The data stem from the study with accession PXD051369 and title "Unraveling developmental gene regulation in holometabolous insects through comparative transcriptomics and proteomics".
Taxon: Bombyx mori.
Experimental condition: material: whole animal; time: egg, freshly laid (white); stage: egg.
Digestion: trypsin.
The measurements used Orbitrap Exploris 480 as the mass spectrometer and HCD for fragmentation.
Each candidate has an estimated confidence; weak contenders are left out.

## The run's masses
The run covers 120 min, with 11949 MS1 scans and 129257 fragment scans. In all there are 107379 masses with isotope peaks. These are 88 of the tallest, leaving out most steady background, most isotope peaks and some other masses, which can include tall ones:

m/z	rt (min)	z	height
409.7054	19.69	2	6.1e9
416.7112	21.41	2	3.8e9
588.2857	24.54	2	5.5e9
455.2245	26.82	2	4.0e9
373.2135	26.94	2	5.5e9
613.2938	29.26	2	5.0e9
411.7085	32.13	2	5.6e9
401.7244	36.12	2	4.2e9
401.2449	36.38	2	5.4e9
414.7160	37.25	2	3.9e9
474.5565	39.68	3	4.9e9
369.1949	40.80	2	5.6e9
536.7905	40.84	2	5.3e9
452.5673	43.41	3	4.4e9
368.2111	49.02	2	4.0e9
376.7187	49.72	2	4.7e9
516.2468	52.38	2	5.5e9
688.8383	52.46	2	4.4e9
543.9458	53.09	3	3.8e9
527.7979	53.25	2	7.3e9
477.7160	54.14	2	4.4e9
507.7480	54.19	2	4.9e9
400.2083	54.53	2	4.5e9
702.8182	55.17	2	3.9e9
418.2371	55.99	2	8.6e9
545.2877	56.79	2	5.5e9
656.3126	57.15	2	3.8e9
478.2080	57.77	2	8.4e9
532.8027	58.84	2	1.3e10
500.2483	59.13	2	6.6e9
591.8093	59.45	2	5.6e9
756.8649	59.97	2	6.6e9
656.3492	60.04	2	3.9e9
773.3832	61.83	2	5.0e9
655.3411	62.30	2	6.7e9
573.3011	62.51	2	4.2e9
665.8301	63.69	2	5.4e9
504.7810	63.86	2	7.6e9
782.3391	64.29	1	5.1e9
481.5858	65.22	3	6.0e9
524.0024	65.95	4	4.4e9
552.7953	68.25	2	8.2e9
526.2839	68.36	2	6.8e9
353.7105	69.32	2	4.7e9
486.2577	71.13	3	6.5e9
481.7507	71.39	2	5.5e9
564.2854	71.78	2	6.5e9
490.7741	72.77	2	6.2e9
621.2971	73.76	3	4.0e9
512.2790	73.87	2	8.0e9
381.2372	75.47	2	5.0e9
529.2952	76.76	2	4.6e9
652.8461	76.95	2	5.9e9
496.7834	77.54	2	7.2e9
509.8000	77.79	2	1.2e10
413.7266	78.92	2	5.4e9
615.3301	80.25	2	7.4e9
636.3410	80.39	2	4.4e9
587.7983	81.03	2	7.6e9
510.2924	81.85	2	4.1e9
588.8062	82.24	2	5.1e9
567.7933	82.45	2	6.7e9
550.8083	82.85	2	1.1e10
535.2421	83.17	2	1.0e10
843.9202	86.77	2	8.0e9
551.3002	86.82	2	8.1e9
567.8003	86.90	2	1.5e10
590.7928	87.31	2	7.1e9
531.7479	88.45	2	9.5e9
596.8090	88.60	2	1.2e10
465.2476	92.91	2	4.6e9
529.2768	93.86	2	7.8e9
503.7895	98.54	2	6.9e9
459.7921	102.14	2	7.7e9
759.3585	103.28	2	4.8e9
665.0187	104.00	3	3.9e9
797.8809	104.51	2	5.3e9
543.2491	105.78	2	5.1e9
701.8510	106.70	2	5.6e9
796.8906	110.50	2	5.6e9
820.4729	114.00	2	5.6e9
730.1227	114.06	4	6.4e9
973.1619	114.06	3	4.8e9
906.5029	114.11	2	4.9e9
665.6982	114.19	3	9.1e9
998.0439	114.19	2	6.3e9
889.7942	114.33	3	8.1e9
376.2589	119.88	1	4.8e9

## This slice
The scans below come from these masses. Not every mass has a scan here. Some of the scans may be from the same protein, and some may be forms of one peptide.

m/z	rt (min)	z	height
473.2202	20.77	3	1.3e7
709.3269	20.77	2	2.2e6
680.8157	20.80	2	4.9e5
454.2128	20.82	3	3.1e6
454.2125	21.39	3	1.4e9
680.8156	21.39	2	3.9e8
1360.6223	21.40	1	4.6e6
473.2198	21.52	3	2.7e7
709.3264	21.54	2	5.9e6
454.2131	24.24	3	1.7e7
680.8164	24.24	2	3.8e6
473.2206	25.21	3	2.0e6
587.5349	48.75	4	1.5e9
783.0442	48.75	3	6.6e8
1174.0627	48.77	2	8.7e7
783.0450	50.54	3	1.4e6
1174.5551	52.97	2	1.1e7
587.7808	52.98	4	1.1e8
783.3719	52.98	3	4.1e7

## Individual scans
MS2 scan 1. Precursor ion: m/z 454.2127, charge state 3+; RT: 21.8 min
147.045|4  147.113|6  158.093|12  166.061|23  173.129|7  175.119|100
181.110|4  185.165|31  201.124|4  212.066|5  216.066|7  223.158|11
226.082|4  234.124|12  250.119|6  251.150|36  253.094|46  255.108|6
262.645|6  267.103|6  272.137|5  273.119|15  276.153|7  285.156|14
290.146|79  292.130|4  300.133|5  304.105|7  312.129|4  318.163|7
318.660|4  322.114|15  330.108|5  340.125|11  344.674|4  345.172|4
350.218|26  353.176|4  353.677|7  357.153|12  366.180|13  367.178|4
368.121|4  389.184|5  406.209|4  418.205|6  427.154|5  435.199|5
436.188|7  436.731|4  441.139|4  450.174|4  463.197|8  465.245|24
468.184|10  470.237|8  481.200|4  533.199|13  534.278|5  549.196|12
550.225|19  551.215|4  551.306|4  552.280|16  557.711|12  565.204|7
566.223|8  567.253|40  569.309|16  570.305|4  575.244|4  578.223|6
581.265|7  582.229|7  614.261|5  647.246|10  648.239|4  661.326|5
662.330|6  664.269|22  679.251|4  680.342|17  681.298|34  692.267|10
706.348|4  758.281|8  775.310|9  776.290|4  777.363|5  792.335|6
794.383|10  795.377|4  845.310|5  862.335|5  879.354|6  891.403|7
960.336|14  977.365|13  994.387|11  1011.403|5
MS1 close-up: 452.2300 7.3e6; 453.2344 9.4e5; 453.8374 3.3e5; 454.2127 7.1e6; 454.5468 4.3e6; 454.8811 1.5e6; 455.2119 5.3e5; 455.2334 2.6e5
Putative peptide: VIHDSQNNYDR - 0.99
Protein: Vitellogenin (VG, Q27309)
Ion assignments:
175.119 → y(1)+
290.146 → y(2)+
253.094 → internal HD
567.253 → y(4)+
251.150 → internal IH
681.298 → y(5)+
185.165 → a(2)+
350.218 → b(3)+
465.245 → b(4)+
664.269 → y(5)-NH3+
550.225 → y(4)-NH3+
680.342 → b(6)+
552.280 → b(5)+
273.119 → y(2)-NH3+
322.114 → internal HDS-H2O
366.180 → internal IHD
158.093 → y(1)-NH3+
357.153 → internal QNN
994.387 → y(8)-NH3+
223.158 → internal IH-CO
340.125 → internal HDS
468.184 → internal HDSQ
794.383 → b(7)+
566.223 → y(9)-NH3++
436.188 → y(3)-NH3+
891.403 → b(8)-NH3+
879.354 → y(7)-NH3+
662.330 → b(6)-H2O+
792.335 → y(6)-NH3+
389.184 → b(7)-NH3++
272.137 → y(2)-H2O+
1011.403 → y(8)+
435.199 → y(3)-H2O+
777.363 → b(7)-NH3+

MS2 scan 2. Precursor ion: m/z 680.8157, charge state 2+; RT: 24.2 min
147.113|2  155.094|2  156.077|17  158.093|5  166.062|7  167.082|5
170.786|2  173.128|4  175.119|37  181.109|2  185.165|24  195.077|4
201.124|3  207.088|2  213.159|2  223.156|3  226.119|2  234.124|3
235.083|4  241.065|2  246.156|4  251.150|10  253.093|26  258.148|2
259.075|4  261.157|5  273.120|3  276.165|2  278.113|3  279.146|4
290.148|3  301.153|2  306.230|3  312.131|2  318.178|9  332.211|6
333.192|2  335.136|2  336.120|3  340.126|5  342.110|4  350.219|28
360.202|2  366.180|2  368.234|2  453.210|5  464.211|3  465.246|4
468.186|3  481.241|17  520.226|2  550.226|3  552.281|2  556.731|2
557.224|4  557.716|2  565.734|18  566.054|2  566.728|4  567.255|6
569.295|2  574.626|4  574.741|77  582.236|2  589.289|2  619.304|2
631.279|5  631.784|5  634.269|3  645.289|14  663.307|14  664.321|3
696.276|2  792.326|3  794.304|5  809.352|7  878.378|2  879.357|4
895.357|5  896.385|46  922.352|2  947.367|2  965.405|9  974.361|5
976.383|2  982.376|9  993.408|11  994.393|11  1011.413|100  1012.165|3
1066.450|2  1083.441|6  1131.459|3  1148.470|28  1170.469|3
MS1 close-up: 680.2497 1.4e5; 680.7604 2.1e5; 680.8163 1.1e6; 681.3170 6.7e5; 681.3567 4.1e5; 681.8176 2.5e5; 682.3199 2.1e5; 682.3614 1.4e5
The same neutral mass as scan 1, at another charge, but 2 min later. Shared peaks include scan 1's b(3)+, b(4)+, b(5)+, y(1)+, y(2)+, y(4)+ and y(8)+.
Putative peptide: VIHDSQNNYDR - 0.99
Protein: Vitellogenin (VG, Q27309)
Ion assignments:
1011.413 → y(8)+
574.741 → y(9)++
896.385 → y(7)+
175.119 → y(1)+
1148.470 → y(9)+
350.219 → b(3)+
253.093 → internal HD
185.165 → a(2)+
565.734 → y(9)-H2O++
663.307 → b(6)-NH3+
993.408 → y(8)-H2O+
994.393 → y(8)-NH3+
251.150 → internal IH
809.352 → y(6)+
332.211 → b(3)-H2O+
567.255 → y(4)+
158.093 → y(1)-NH3+
631.784 → y(10)++ iso1
453.210 → y(3)+
631.279 → y(10)++
340.126 → internal HDS
465.246 → b(4)+
879.357 → y(7)-NH3+
223.156 → internal IH-CO
550.226 → y(4)-NH3+
290.148 → y(2)+
278.113 → internal NY
792.326 → y(6)-NH3+
468.186 → internal HDSQ
1131.459 → y(9)-NH3+
273.120 → y(2)-NH3+
366.180 → internal IHD
213.159 → b(2)+
878.378 → y(7)-H2O+
552.281 → b(5)+

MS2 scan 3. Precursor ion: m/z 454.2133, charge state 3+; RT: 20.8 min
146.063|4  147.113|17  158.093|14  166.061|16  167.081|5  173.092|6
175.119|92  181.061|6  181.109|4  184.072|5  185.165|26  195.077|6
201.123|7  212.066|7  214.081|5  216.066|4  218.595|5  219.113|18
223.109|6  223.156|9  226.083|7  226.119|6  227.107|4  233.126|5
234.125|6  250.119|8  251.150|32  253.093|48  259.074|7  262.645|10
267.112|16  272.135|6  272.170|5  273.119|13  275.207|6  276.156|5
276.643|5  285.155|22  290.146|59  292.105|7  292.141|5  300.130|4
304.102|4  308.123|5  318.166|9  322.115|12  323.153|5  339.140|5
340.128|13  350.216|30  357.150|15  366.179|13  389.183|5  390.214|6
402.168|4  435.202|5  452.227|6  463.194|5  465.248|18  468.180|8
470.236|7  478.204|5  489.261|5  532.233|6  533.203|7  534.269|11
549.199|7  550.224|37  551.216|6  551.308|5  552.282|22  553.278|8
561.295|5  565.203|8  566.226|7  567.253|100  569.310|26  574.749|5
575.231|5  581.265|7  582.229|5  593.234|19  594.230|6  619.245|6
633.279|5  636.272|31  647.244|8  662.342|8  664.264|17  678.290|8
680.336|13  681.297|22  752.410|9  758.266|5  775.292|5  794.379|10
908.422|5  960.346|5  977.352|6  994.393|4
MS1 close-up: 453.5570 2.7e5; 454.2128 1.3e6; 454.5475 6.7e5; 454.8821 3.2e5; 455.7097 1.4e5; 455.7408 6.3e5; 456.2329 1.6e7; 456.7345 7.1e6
The same neutral mass as scan 2, at another charge, but 3 min earlier. Recurring here: that scan's b(3)+, b(4)+, b(5)+, y(1)+, y(2)+ and y(4)+.
Putative peptide: VIHDSQNNYDR - 0.99
Protein: Vitellogenin (VG, Q27309)
Ion assignments:
567.253 → y(4)+
175.119 → y(1)+
290.146 → y(2)+
253.093 → internal HD
550.224 → y(4)-NH3+
251.150 → internal IH
350.216 → b(3)+
185.165 → a(2)+
552.282 → b(5)+
681.297 → y(5)+
465.248 → b(4)+
664.264 → y(5)-NH3+
357.150 → internal QNN
158.093 → y(1)-NH3+
273.119 → y(2)-NH3+
340.128 → internal HDS
366.179 → internal IHD
680.336 → b(6)+
322.115 → internal HDS-H2O
534.269 → b(5)-H2O+
794.379 → b(7)+
223.156 → internal IH-CO
566.226 → y(9)-NH3++
272.135 → y(2)-H2O+
276.643 → b(5)++
233.126 → b(4)++
435.202 → y(3)-H2O+
218.595 → y(3)-NH3++
389.183 → b(7)-NH3++
908.422 → b(8)+
227.107 → y(3)++
994.393 → y(8)-NH3+

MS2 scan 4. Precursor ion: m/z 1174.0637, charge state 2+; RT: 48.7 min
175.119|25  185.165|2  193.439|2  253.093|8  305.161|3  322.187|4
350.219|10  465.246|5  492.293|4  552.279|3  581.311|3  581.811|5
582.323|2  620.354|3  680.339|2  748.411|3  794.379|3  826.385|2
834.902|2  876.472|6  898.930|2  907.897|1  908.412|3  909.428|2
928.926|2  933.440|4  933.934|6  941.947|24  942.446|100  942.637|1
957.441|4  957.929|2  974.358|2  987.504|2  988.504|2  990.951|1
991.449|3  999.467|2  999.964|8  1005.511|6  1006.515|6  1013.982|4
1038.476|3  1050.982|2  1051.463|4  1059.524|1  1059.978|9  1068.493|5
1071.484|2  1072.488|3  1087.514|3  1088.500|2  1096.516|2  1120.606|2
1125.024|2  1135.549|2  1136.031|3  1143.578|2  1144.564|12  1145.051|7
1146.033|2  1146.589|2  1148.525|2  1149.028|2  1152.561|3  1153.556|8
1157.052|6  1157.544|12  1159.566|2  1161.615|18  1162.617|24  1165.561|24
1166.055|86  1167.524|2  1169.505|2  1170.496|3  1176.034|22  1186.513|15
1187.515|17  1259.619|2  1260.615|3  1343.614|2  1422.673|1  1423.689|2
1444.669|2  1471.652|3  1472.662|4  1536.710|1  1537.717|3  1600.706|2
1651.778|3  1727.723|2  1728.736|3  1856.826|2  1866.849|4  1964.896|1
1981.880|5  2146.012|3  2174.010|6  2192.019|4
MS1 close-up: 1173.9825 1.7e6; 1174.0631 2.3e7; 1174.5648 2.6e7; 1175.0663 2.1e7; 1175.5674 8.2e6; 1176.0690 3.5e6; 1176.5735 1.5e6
Against scan 3, the neutral mass is about 986.49 Da heavier. The peaks in common include scan 3's b(3)+, b(4)+, b(5)+, b(6)+, b(7)+ and y(1)+.
Putative peptide: VIHDSQNNYDREQQQGLFR - 0.99
Protein: Vitellogenin (VG, Q27309)
Ion assignments:
175.119 → y(1)+
941.947 → y(15)++
1165.561 → precursor-NH3++
1162.617 → y(9)+ iso1
1161.615 → y(9)+
1187.515 → b(10)+ iso1
1186.513 → b(10)+
350.219 → b(3)+
1006.515 → y(8)+ iso1
1005.511 → y(8)+
876.472 → y(7)+
465.246 → b(4)+
492.293 → y(4)+
1472.662 → b(12)+ iso1
322.187 → y(2)+
794.379 → b(7)+
581.311 → y(9)++
552.279 → b(5)+
1260.615 → y(10)-NH3+ iso1
748.411 → y(6)+
620.354 → y(5)+
991.449 → y(16)-NH3++ iso1
1471.652 → b(12)+
1072.488 → b(9)+ iso1
305.161 → y(2)-NH3+
680.339 → b(6)+
185.165 → a(2)+
988.504 → y(8)-H2O+ iso1
1071.484 → b(9)+
1259.619 → y(10)-NH3+
987.504 → y(8)-H2O+
999.467 → y(16)++
990.951 → y(16)-NH3++
1536.710 → y(12)-NH3+
1422.673 → y(11)-NH3+

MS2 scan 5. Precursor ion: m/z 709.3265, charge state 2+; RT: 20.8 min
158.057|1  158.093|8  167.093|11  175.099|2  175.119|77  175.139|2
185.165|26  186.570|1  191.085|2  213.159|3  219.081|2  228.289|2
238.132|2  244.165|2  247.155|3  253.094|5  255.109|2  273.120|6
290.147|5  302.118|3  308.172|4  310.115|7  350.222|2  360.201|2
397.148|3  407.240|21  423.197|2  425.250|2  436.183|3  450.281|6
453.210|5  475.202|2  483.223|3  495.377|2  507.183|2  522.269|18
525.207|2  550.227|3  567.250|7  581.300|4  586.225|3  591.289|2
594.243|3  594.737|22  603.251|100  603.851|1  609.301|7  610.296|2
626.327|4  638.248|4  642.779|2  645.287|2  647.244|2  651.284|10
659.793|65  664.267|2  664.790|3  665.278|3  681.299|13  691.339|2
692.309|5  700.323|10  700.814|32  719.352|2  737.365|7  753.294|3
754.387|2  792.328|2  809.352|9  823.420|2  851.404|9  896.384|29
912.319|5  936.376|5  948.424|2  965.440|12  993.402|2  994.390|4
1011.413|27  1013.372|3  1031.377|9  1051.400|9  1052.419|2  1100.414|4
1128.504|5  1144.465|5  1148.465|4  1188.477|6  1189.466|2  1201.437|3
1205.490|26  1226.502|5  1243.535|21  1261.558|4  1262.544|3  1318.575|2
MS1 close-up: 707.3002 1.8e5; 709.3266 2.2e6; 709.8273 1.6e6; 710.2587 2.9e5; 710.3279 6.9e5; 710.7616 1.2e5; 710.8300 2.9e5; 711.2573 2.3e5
Against scan 3, the neutral mass is about 57.02 Da heavier. The peaks in common include scan 3's y(1)+, y(2)+, y(4)+ and y(5)+. Shifted by that mass: that scan's b(3)+ to 407.240, b(4)+ to 522.269, b(5)+ to 609.301, b(6)+ to 737.365, b(7)+ to 851.404.
Putative peptide: VIH[+57.0215]DSQNNYDR - 0.90
Protein: Vitellogenin (VG, Q27309)
Ion assignments:
603.251 → y(9)++
175.119 → y(1)+
659.793 → y(10)++
700.814 → precursor-NH3++
896.384 → y(7)+
1011.413 → y(8)+
1205.490 → y(9)+
185.165 → a(2)+
594.737 → y(9)-NH3++
407.240 → b(3)+
1243.535 → b(10)+
522.269 → b(4)+
681.299 → y(5)+
965.440 → b(8)+
651.284 → y(10)-NH3++
700.323 → precursor-H2O++
809.352 → y(6)+
851.404 → b(7)+
158.093 → y(1)-NH3+
737.365 → b(6)+
310.115 → internal H[+57.0215]D
609.301 → b(5)+
567.250 → y(4)+
1188.477 → y(9)-NH3+
273.120 → y(2)-NH3+
453.210 → y(3)+
1128.504 → b(9)+
1226.502 → b(10)-NH3+
290.147 → y(2)+
308.172 → internal IH[+57.0215]
994.390 → y(8)-NH3+
436.183 → y(3)-NH3+
213.159 → b(2)+
550.227 → y(4)-NH3+
594.243 → y(9)-H2O++
397.148 → internal H[+57.0215]DS
483.223 → b(8)++
792.328 → y(6)-NH3+
1318.575 → y(10)+
948.424 → b(8)-NH3+
719.352 → b(6)-H2O+
525.207 → internal H[+57.0215]DSQ
507.183 → internal NNYD
993.402 → y(8)-H2O+
664.267 → y(5)-NH3+
423.197 → internal IH[+57.0215]D
591.289 → b(5)-H2O+

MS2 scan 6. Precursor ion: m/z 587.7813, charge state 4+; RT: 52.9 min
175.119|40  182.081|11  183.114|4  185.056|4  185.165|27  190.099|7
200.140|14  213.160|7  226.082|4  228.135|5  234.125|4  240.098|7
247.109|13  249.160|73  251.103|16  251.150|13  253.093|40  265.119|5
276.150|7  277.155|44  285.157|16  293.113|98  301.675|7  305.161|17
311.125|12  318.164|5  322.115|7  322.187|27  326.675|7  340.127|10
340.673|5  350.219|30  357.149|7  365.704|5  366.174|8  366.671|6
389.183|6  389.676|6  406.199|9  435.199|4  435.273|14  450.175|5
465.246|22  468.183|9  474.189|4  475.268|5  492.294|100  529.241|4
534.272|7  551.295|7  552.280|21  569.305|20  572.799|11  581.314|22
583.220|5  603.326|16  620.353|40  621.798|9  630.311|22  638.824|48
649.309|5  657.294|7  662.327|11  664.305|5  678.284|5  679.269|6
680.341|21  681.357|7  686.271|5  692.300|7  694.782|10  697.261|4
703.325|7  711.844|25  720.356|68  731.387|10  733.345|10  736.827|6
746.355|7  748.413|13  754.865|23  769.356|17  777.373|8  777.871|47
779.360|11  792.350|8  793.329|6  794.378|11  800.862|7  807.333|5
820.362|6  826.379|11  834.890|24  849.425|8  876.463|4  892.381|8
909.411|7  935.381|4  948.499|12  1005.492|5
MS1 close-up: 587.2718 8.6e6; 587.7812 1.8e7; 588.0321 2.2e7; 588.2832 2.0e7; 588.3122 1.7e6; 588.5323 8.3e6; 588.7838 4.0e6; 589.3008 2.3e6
Compared with scan 4, this peptide measures about 0.98 Da heavier. The peaks in common include scan 4's b(7)+, y(1)+, y(2)+, y(4)+, y(5)+, y(6)+, y(7)+ and y(9)++.
Putative peptide: VIHDSQNN[+0.9840]YDREQQQGLFR - 0.98
Protein: Vitellogenin (VG, Q27309)
Ion assignments:
492.294 → y(4)+
720.356 → y(11)++
638.824 → y(10)++
777.871 → y(12)++
253.093 → internal HD
620.353 → y(5)+
175.119 → y(1)+
350.219 → b(3)+
322.187 → y(2)+
185.165 → a(2)+
711.844 → y(11)-NH3++
834.890 → y(13)++
465.246 → b(4)+
581.314 → y(9)++
630.311 → y(10)-NH3++
552.280 → b(5)+
680.341 → b(6)+
305.161 → y(2)-NH3+
769.356 → y(12)-NH3++
603.326 → y(5)-NH3+
435.273 → y(3)+
251.150 → internal IH
748.413 → y(6)+
572.799 → y(9)-NH3++
662.327 → b(6)-H2O+
794.378 → b(7)+
826.379 → y(13)-NH3++
731.387 → y(6)-NH3+
340.127 → internal HDS
468.183 → internal HDSQ
792.350 → b(13)-NH3++
892.381 → b(8)-NH3+
322.115 → internal HDS-H2O
534.272 → b(5)-H2O+
800.862 → b(13)++
909.411 → b(8)+
213.160 → b(2)+
736.827 → b(12)++
389.183 → b(7)-NH3++
340.673 → b(6)++
475.268 → y(4)-NH3+
876.463 → y(7)+
435.199 → internal YDR
529.241 → internal DREQ

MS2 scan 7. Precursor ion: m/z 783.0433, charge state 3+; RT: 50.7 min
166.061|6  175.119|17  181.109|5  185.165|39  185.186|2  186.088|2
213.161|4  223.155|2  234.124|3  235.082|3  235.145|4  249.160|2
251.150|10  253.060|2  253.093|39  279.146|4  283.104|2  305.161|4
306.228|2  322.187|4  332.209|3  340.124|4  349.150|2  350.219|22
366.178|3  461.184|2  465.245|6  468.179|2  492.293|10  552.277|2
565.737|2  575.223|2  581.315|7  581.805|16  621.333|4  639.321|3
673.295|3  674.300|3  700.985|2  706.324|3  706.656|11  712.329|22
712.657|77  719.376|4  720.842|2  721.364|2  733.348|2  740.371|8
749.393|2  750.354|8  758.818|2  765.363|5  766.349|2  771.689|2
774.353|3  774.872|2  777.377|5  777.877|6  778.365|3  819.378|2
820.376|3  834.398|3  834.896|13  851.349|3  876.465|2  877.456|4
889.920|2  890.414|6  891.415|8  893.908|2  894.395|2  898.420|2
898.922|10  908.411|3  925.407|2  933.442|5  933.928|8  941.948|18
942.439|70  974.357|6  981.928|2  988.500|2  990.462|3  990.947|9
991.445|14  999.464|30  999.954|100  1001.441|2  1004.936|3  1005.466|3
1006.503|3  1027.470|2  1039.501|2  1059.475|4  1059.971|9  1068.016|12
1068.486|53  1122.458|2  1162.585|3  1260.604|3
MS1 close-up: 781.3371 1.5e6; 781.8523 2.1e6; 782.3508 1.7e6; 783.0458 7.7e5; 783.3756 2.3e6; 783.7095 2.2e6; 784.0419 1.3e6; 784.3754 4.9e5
Same neutral mass as scan 4, at another charge, but 2 min later. Shared peaks include scan 4's b(5)+, y(1)+, y(2)+, y(4)+, y(7)+, y(9)++, y(15)++ and y(16)++.
Putative peptide: VIHDSQNNYDREQQQGLFR - 0.99
Protein: Vitellogenin (VG, Q27309)
Ion assignments:
185.165 → a(2)+
999.464 → y(16)++
712.329 → y(17)+++
350.219 → b(3)+
941.948 → y(15)++
175.119 → y(1)+
991.445 → y(16)-NH3++ iso1
492.293 → y(4)+
990.947 → y(16)-NH3++
1059.971 → y(17)-NH3++ iso1
581.315 → y(9)++
465.245 → b(4)+
890.414 → b(8)-H2O+
777.877 → y(12)++ iso1
777.377 → y(12)++
933.442 → y(15)-NH3++
213.161 → b(2)+
305.161 → y(2)-NH3+
340.124 → internal HDS
322.187 → y(2)+
1059.475 → y(17)-NH3++
366.178 → internal IHD
990.462 → y(16)-H2O++
834.398 → y(13)++
332.209 → b(3)-H2O+
908.411 → b(8)+
898.420 → y(14)++
876.465 → y(7)+
889.920 → y(14)-NH3++
552.277 → b(5)+

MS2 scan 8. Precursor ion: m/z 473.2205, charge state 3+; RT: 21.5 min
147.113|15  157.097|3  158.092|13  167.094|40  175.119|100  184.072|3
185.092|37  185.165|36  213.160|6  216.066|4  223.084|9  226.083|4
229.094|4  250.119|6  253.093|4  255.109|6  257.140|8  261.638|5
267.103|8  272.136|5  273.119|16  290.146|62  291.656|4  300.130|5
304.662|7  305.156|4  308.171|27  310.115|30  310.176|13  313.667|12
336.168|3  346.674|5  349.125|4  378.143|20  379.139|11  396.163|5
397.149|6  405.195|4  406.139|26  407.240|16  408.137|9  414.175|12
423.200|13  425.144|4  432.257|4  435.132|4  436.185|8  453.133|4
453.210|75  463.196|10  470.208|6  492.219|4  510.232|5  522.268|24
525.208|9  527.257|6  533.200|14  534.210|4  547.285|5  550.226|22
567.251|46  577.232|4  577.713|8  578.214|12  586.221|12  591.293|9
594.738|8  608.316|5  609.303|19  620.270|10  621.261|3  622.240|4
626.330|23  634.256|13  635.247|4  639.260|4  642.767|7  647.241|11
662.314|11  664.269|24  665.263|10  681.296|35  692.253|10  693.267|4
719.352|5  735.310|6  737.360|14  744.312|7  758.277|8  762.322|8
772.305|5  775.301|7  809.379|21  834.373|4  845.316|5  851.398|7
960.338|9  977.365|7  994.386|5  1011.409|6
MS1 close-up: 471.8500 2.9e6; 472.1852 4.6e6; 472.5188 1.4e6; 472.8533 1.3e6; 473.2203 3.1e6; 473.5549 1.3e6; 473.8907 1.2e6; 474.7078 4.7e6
Putative peptide: [+57.0215]-VIHDSQNNYDR - 0.50 or VIH[+57.0215]DSQNNYDR - 0.40
Protein: Vitellogenin (VG, Q27309)
Ion assignments (top candidate):
175.119 → y(1)+
453.210 → y(3)+
290.146 → y(2)+
567.251 → y(4)+
681.296 → y(5)+
664.269 → y(5)-NH3+
522.268 → b(4)+
550.226 → y(4)-NH3+
609.303 → b(5)+
407.240 → b(3)+
273.119 → y(2)-NH3+
737.360 → b(6)+
158.092 → y(1)-NH3+
591.293 → b(5)-H2O+
436.185 → y(3)-NH3+
851.398 → b(7)+
1011.409 → y(8)+
261.638 → b(4)++
994.386 → y(8)-NH3+
719.352 → b(6)-H2O+
272.136 → y(2)-H2O+
305.156 → b(5)++
253.093 → internal HD
834.373 → b(7)-NH3+
229.094 → internal NN
157.097 → b(1)+

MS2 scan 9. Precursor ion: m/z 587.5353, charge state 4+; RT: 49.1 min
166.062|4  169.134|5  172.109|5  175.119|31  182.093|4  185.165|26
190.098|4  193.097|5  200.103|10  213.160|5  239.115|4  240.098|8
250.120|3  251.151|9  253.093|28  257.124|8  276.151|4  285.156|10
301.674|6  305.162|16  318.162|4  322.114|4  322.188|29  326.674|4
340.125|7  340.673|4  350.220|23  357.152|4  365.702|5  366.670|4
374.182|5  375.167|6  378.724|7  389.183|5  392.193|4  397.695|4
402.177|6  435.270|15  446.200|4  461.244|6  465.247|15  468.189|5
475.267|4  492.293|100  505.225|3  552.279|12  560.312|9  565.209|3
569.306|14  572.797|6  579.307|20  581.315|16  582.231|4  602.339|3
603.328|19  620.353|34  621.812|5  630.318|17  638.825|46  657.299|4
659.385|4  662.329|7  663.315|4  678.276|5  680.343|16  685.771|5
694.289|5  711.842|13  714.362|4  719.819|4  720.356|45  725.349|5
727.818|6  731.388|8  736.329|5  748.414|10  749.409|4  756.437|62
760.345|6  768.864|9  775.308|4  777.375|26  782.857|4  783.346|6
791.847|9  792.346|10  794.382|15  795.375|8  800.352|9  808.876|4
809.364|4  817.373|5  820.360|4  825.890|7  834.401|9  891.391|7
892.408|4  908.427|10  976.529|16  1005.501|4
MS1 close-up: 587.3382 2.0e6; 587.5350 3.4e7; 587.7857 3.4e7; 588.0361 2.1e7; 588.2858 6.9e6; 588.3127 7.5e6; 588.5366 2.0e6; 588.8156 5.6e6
Same neutral mass as scan 4, at another charge and at about the same time. Recurring here: scan 4's b(6)+, b(7)+, y(1)+, y(2)+, y(4)+, y(5)+, y(6)+ and y(9)++.
Putative peptide: VIHDSQNNYDREQQQGLFR - 0.99
Protein: Vitellogenin (VG, Q27309)
Ion assignments:
492.293 → y(4)+
638.825 → y(10)++
720.356 → y(11)++
620.353 → y(5)+
175.119 → y(1)+
322.188 → y(2)+
253.093 → internal HD
777.375 → y(12)++
185.165 → a(2)+
350.220 → b(3)+
603.328 → y(5)-NH3+
630.318 → y(10)-NH3++
581.315 → y(9)++
680.343 → b(6)+
305.162 → y(2)-NH3+
794.382 → b(7)+
435.270 → y(3)+
465.247 → b(4)+
711.842 → y(11)-NH3++
552.279 → b(5)+
908.427 → b(8)+
792.346 → b(13)-NH3++ iso1
748.414 → y(6)+
251.151 → internal IH
768.864 → y(12)-NH3++
791.847 → b(13)-NH3++
834.401 → y(13)++
257.124 → internal QQ
731.388 → y(6)-NH3+
340.125 → internal HDS
662.329 → b(6)-H2O+
891.391 → b(8)-NH3+
825.890 → y(13)-NH3++
727.818 → b(12)-NH3++
572.797 → y(9)-NH3++
389.183 → b(7)-NH3++
736.329 → b(12)++
468.189 → internal HDSQ
213.160 → b(2)+
475.267 → y(4)-NH3+
663.315 → b(6)-NH3+
357.152 → internal QNN
446.200 → b(8)-NH3++
397.695 → b(7)++
322.114 → internal HDS-H2O
340.673 → b(6)++

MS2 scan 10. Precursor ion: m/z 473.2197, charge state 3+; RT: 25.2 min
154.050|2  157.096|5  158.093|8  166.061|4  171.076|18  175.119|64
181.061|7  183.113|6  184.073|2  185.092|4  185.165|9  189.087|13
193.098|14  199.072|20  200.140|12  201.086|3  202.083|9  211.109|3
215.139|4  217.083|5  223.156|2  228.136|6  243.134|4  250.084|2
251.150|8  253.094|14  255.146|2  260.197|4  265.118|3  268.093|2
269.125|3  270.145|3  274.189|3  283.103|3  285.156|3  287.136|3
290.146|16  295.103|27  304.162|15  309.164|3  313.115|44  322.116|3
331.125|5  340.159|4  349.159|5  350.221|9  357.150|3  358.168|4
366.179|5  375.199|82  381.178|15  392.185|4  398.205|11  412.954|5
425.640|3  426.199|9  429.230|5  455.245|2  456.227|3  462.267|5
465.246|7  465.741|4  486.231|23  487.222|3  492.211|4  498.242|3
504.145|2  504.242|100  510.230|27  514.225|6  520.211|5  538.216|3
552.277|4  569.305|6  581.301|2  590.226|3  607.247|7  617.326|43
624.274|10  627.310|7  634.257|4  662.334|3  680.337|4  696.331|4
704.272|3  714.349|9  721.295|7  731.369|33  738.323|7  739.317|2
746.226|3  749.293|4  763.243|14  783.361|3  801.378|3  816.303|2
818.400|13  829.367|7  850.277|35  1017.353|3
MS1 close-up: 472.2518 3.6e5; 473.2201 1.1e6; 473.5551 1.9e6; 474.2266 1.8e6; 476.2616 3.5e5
Putative peptide: VIHDSQNNYD[+57.0215]R - 0.40
Protein: Vitellogenin (VG, Q27309), if the peptide is right
Ion assignments:
175.119 → y(1)+
510.230 → y(3)+
624.274 → y(4)+
185.165 → a(2)+
350.221 → b(3)+
158.093 → y(1)-NH3+
465.246 → b(4)+
738.323 → y(5)+
721.295 → y(5)-NH3+
607.247 → y(4)-NH3+
552.277 → b(5)+
680.337 → b(6)+

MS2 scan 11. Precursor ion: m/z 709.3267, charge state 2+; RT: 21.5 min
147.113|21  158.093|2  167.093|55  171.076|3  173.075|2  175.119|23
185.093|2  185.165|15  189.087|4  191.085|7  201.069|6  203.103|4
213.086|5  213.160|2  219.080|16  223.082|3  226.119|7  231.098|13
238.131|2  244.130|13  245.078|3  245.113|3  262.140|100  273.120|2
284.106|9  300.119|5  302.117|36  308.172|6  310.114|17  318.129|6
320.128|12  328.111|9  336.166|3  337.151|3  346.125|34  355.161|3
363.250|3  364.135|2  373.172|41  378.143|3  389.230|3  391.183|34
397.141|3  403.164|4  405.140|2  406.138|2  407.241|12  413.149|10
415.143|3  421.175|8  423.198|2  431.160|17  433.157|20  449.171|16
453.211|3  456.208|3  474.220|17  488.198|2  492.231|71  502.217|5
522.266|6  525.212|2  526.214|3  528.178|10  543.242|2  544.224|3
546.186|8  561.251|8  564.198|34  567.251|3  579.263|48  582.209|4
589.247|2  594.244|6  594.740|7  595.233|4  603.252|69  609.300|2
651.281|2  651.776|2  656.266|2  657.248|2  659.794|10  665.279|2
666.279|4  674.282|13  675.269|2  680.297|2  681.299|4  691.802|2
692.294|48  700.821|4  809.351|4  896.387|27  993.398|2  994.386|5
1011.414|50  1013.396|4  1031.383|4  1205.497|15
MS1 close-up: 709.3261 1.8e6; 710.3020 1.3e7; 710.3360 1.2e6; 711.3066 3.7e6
The same precursor as scan 5. Shared peaks include that scan's y(4)+, y(5)+, y(6)+, y(7)+, y(8)+, y(9)+, y(9)++ and y(10)++.
Putative peptide: VIH[+57.0215]DSQNNYDR - 0.90
Protein: Vitellogenin (VG, Q27309)
Ion assignments:
603.252 → y(9)++
1011.414 → y(8)+
896.387 → y(7)+
175.119 → y(1)+
474.220 → b(8)-H2O++
1205.497 → y(9)+
185.165 → a(2)+
407.241 → b(3)+
659.794 → y(10)++
594.740 → y(9)-NH3++
594.244 → y(9)-H2O++
522.266 → b(4)+
994.386 → y(8)-NH3+
681.299 → y(5)+
700.821 → precursor-NH3++
809.351 → y(6)+
389.230 → b(3)-H2O+
567.251 → y(4)+
453.211 → y(3)+
993.398 → y(8)-H2O+
609.300 → b(5)+
423.198 → internal IH[+57.0215]D
273.120 → y(2)-NH3+
213.160 → b(2)+
158.093 → y(1)-NH3+
651.281 → y(10)-NH3++

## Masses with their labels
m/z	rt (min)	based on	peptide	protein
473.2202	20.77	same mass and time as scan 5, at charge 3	VIH[+57.0215]DSQNNYDR	VG
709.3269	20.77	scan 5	VIH[+57.0215]DSQNNYDR	VG
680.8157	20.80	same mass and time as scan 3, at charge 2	VIHDSQNNYDR	VG
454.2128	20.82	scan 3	VIHDSQNNYDR	VG
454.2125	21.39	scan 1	VIHDSQNNYDR	VG
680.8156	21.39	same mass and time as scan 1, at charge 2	VIHDSQNNYDR	VG
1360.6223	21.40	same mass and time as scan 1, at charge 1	VIHDSQNNYDR	VG
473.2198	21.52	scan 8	[+57.0215]-VIHDSQNNYDR (site uncertain)	VG
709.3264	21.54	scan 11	VIH[+57.0215]DSQNNYDR	VG
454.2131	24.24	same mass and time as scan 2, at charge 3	VIHDSQNNYDR	VG
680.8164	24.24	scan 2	VIHDSQNNYDR	VG
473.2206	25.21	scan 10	VIHDSQNNYD[+57.0215]R (only a guess)	VG, if the peptide is right
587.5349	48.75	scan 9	VIHDSQNNYDREQQQGLFR	VG
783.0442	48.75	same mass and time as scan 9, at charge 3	VIHDSQNNYDREQQQGLFR	VG
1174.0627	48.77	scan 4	VIHDSQNNYDREQQQGLFR	VG
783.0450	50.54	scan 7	VIHDSQNNYDREQQQGLFR	VG
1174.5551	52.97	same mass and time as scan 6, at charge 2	VIHDSQNN[+0.9840]YDREQQQGLFR	VG
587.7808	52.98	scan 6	VIHDSQNN[+0.9840]YDREQQQGLFR	VG
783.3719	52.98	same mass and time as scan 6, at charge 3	VIHDSQNN[+0.9840]YDREQQQGLFR	VG

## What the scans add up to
- Scans 1, 2, 3, 4, 5, 6, 7, 8, 9 and 11: 2 peptides of Vitellogenin (VG, Q27309). These scans cover residues 156-174 of its 1782 residues. Scan 10 may belong here too.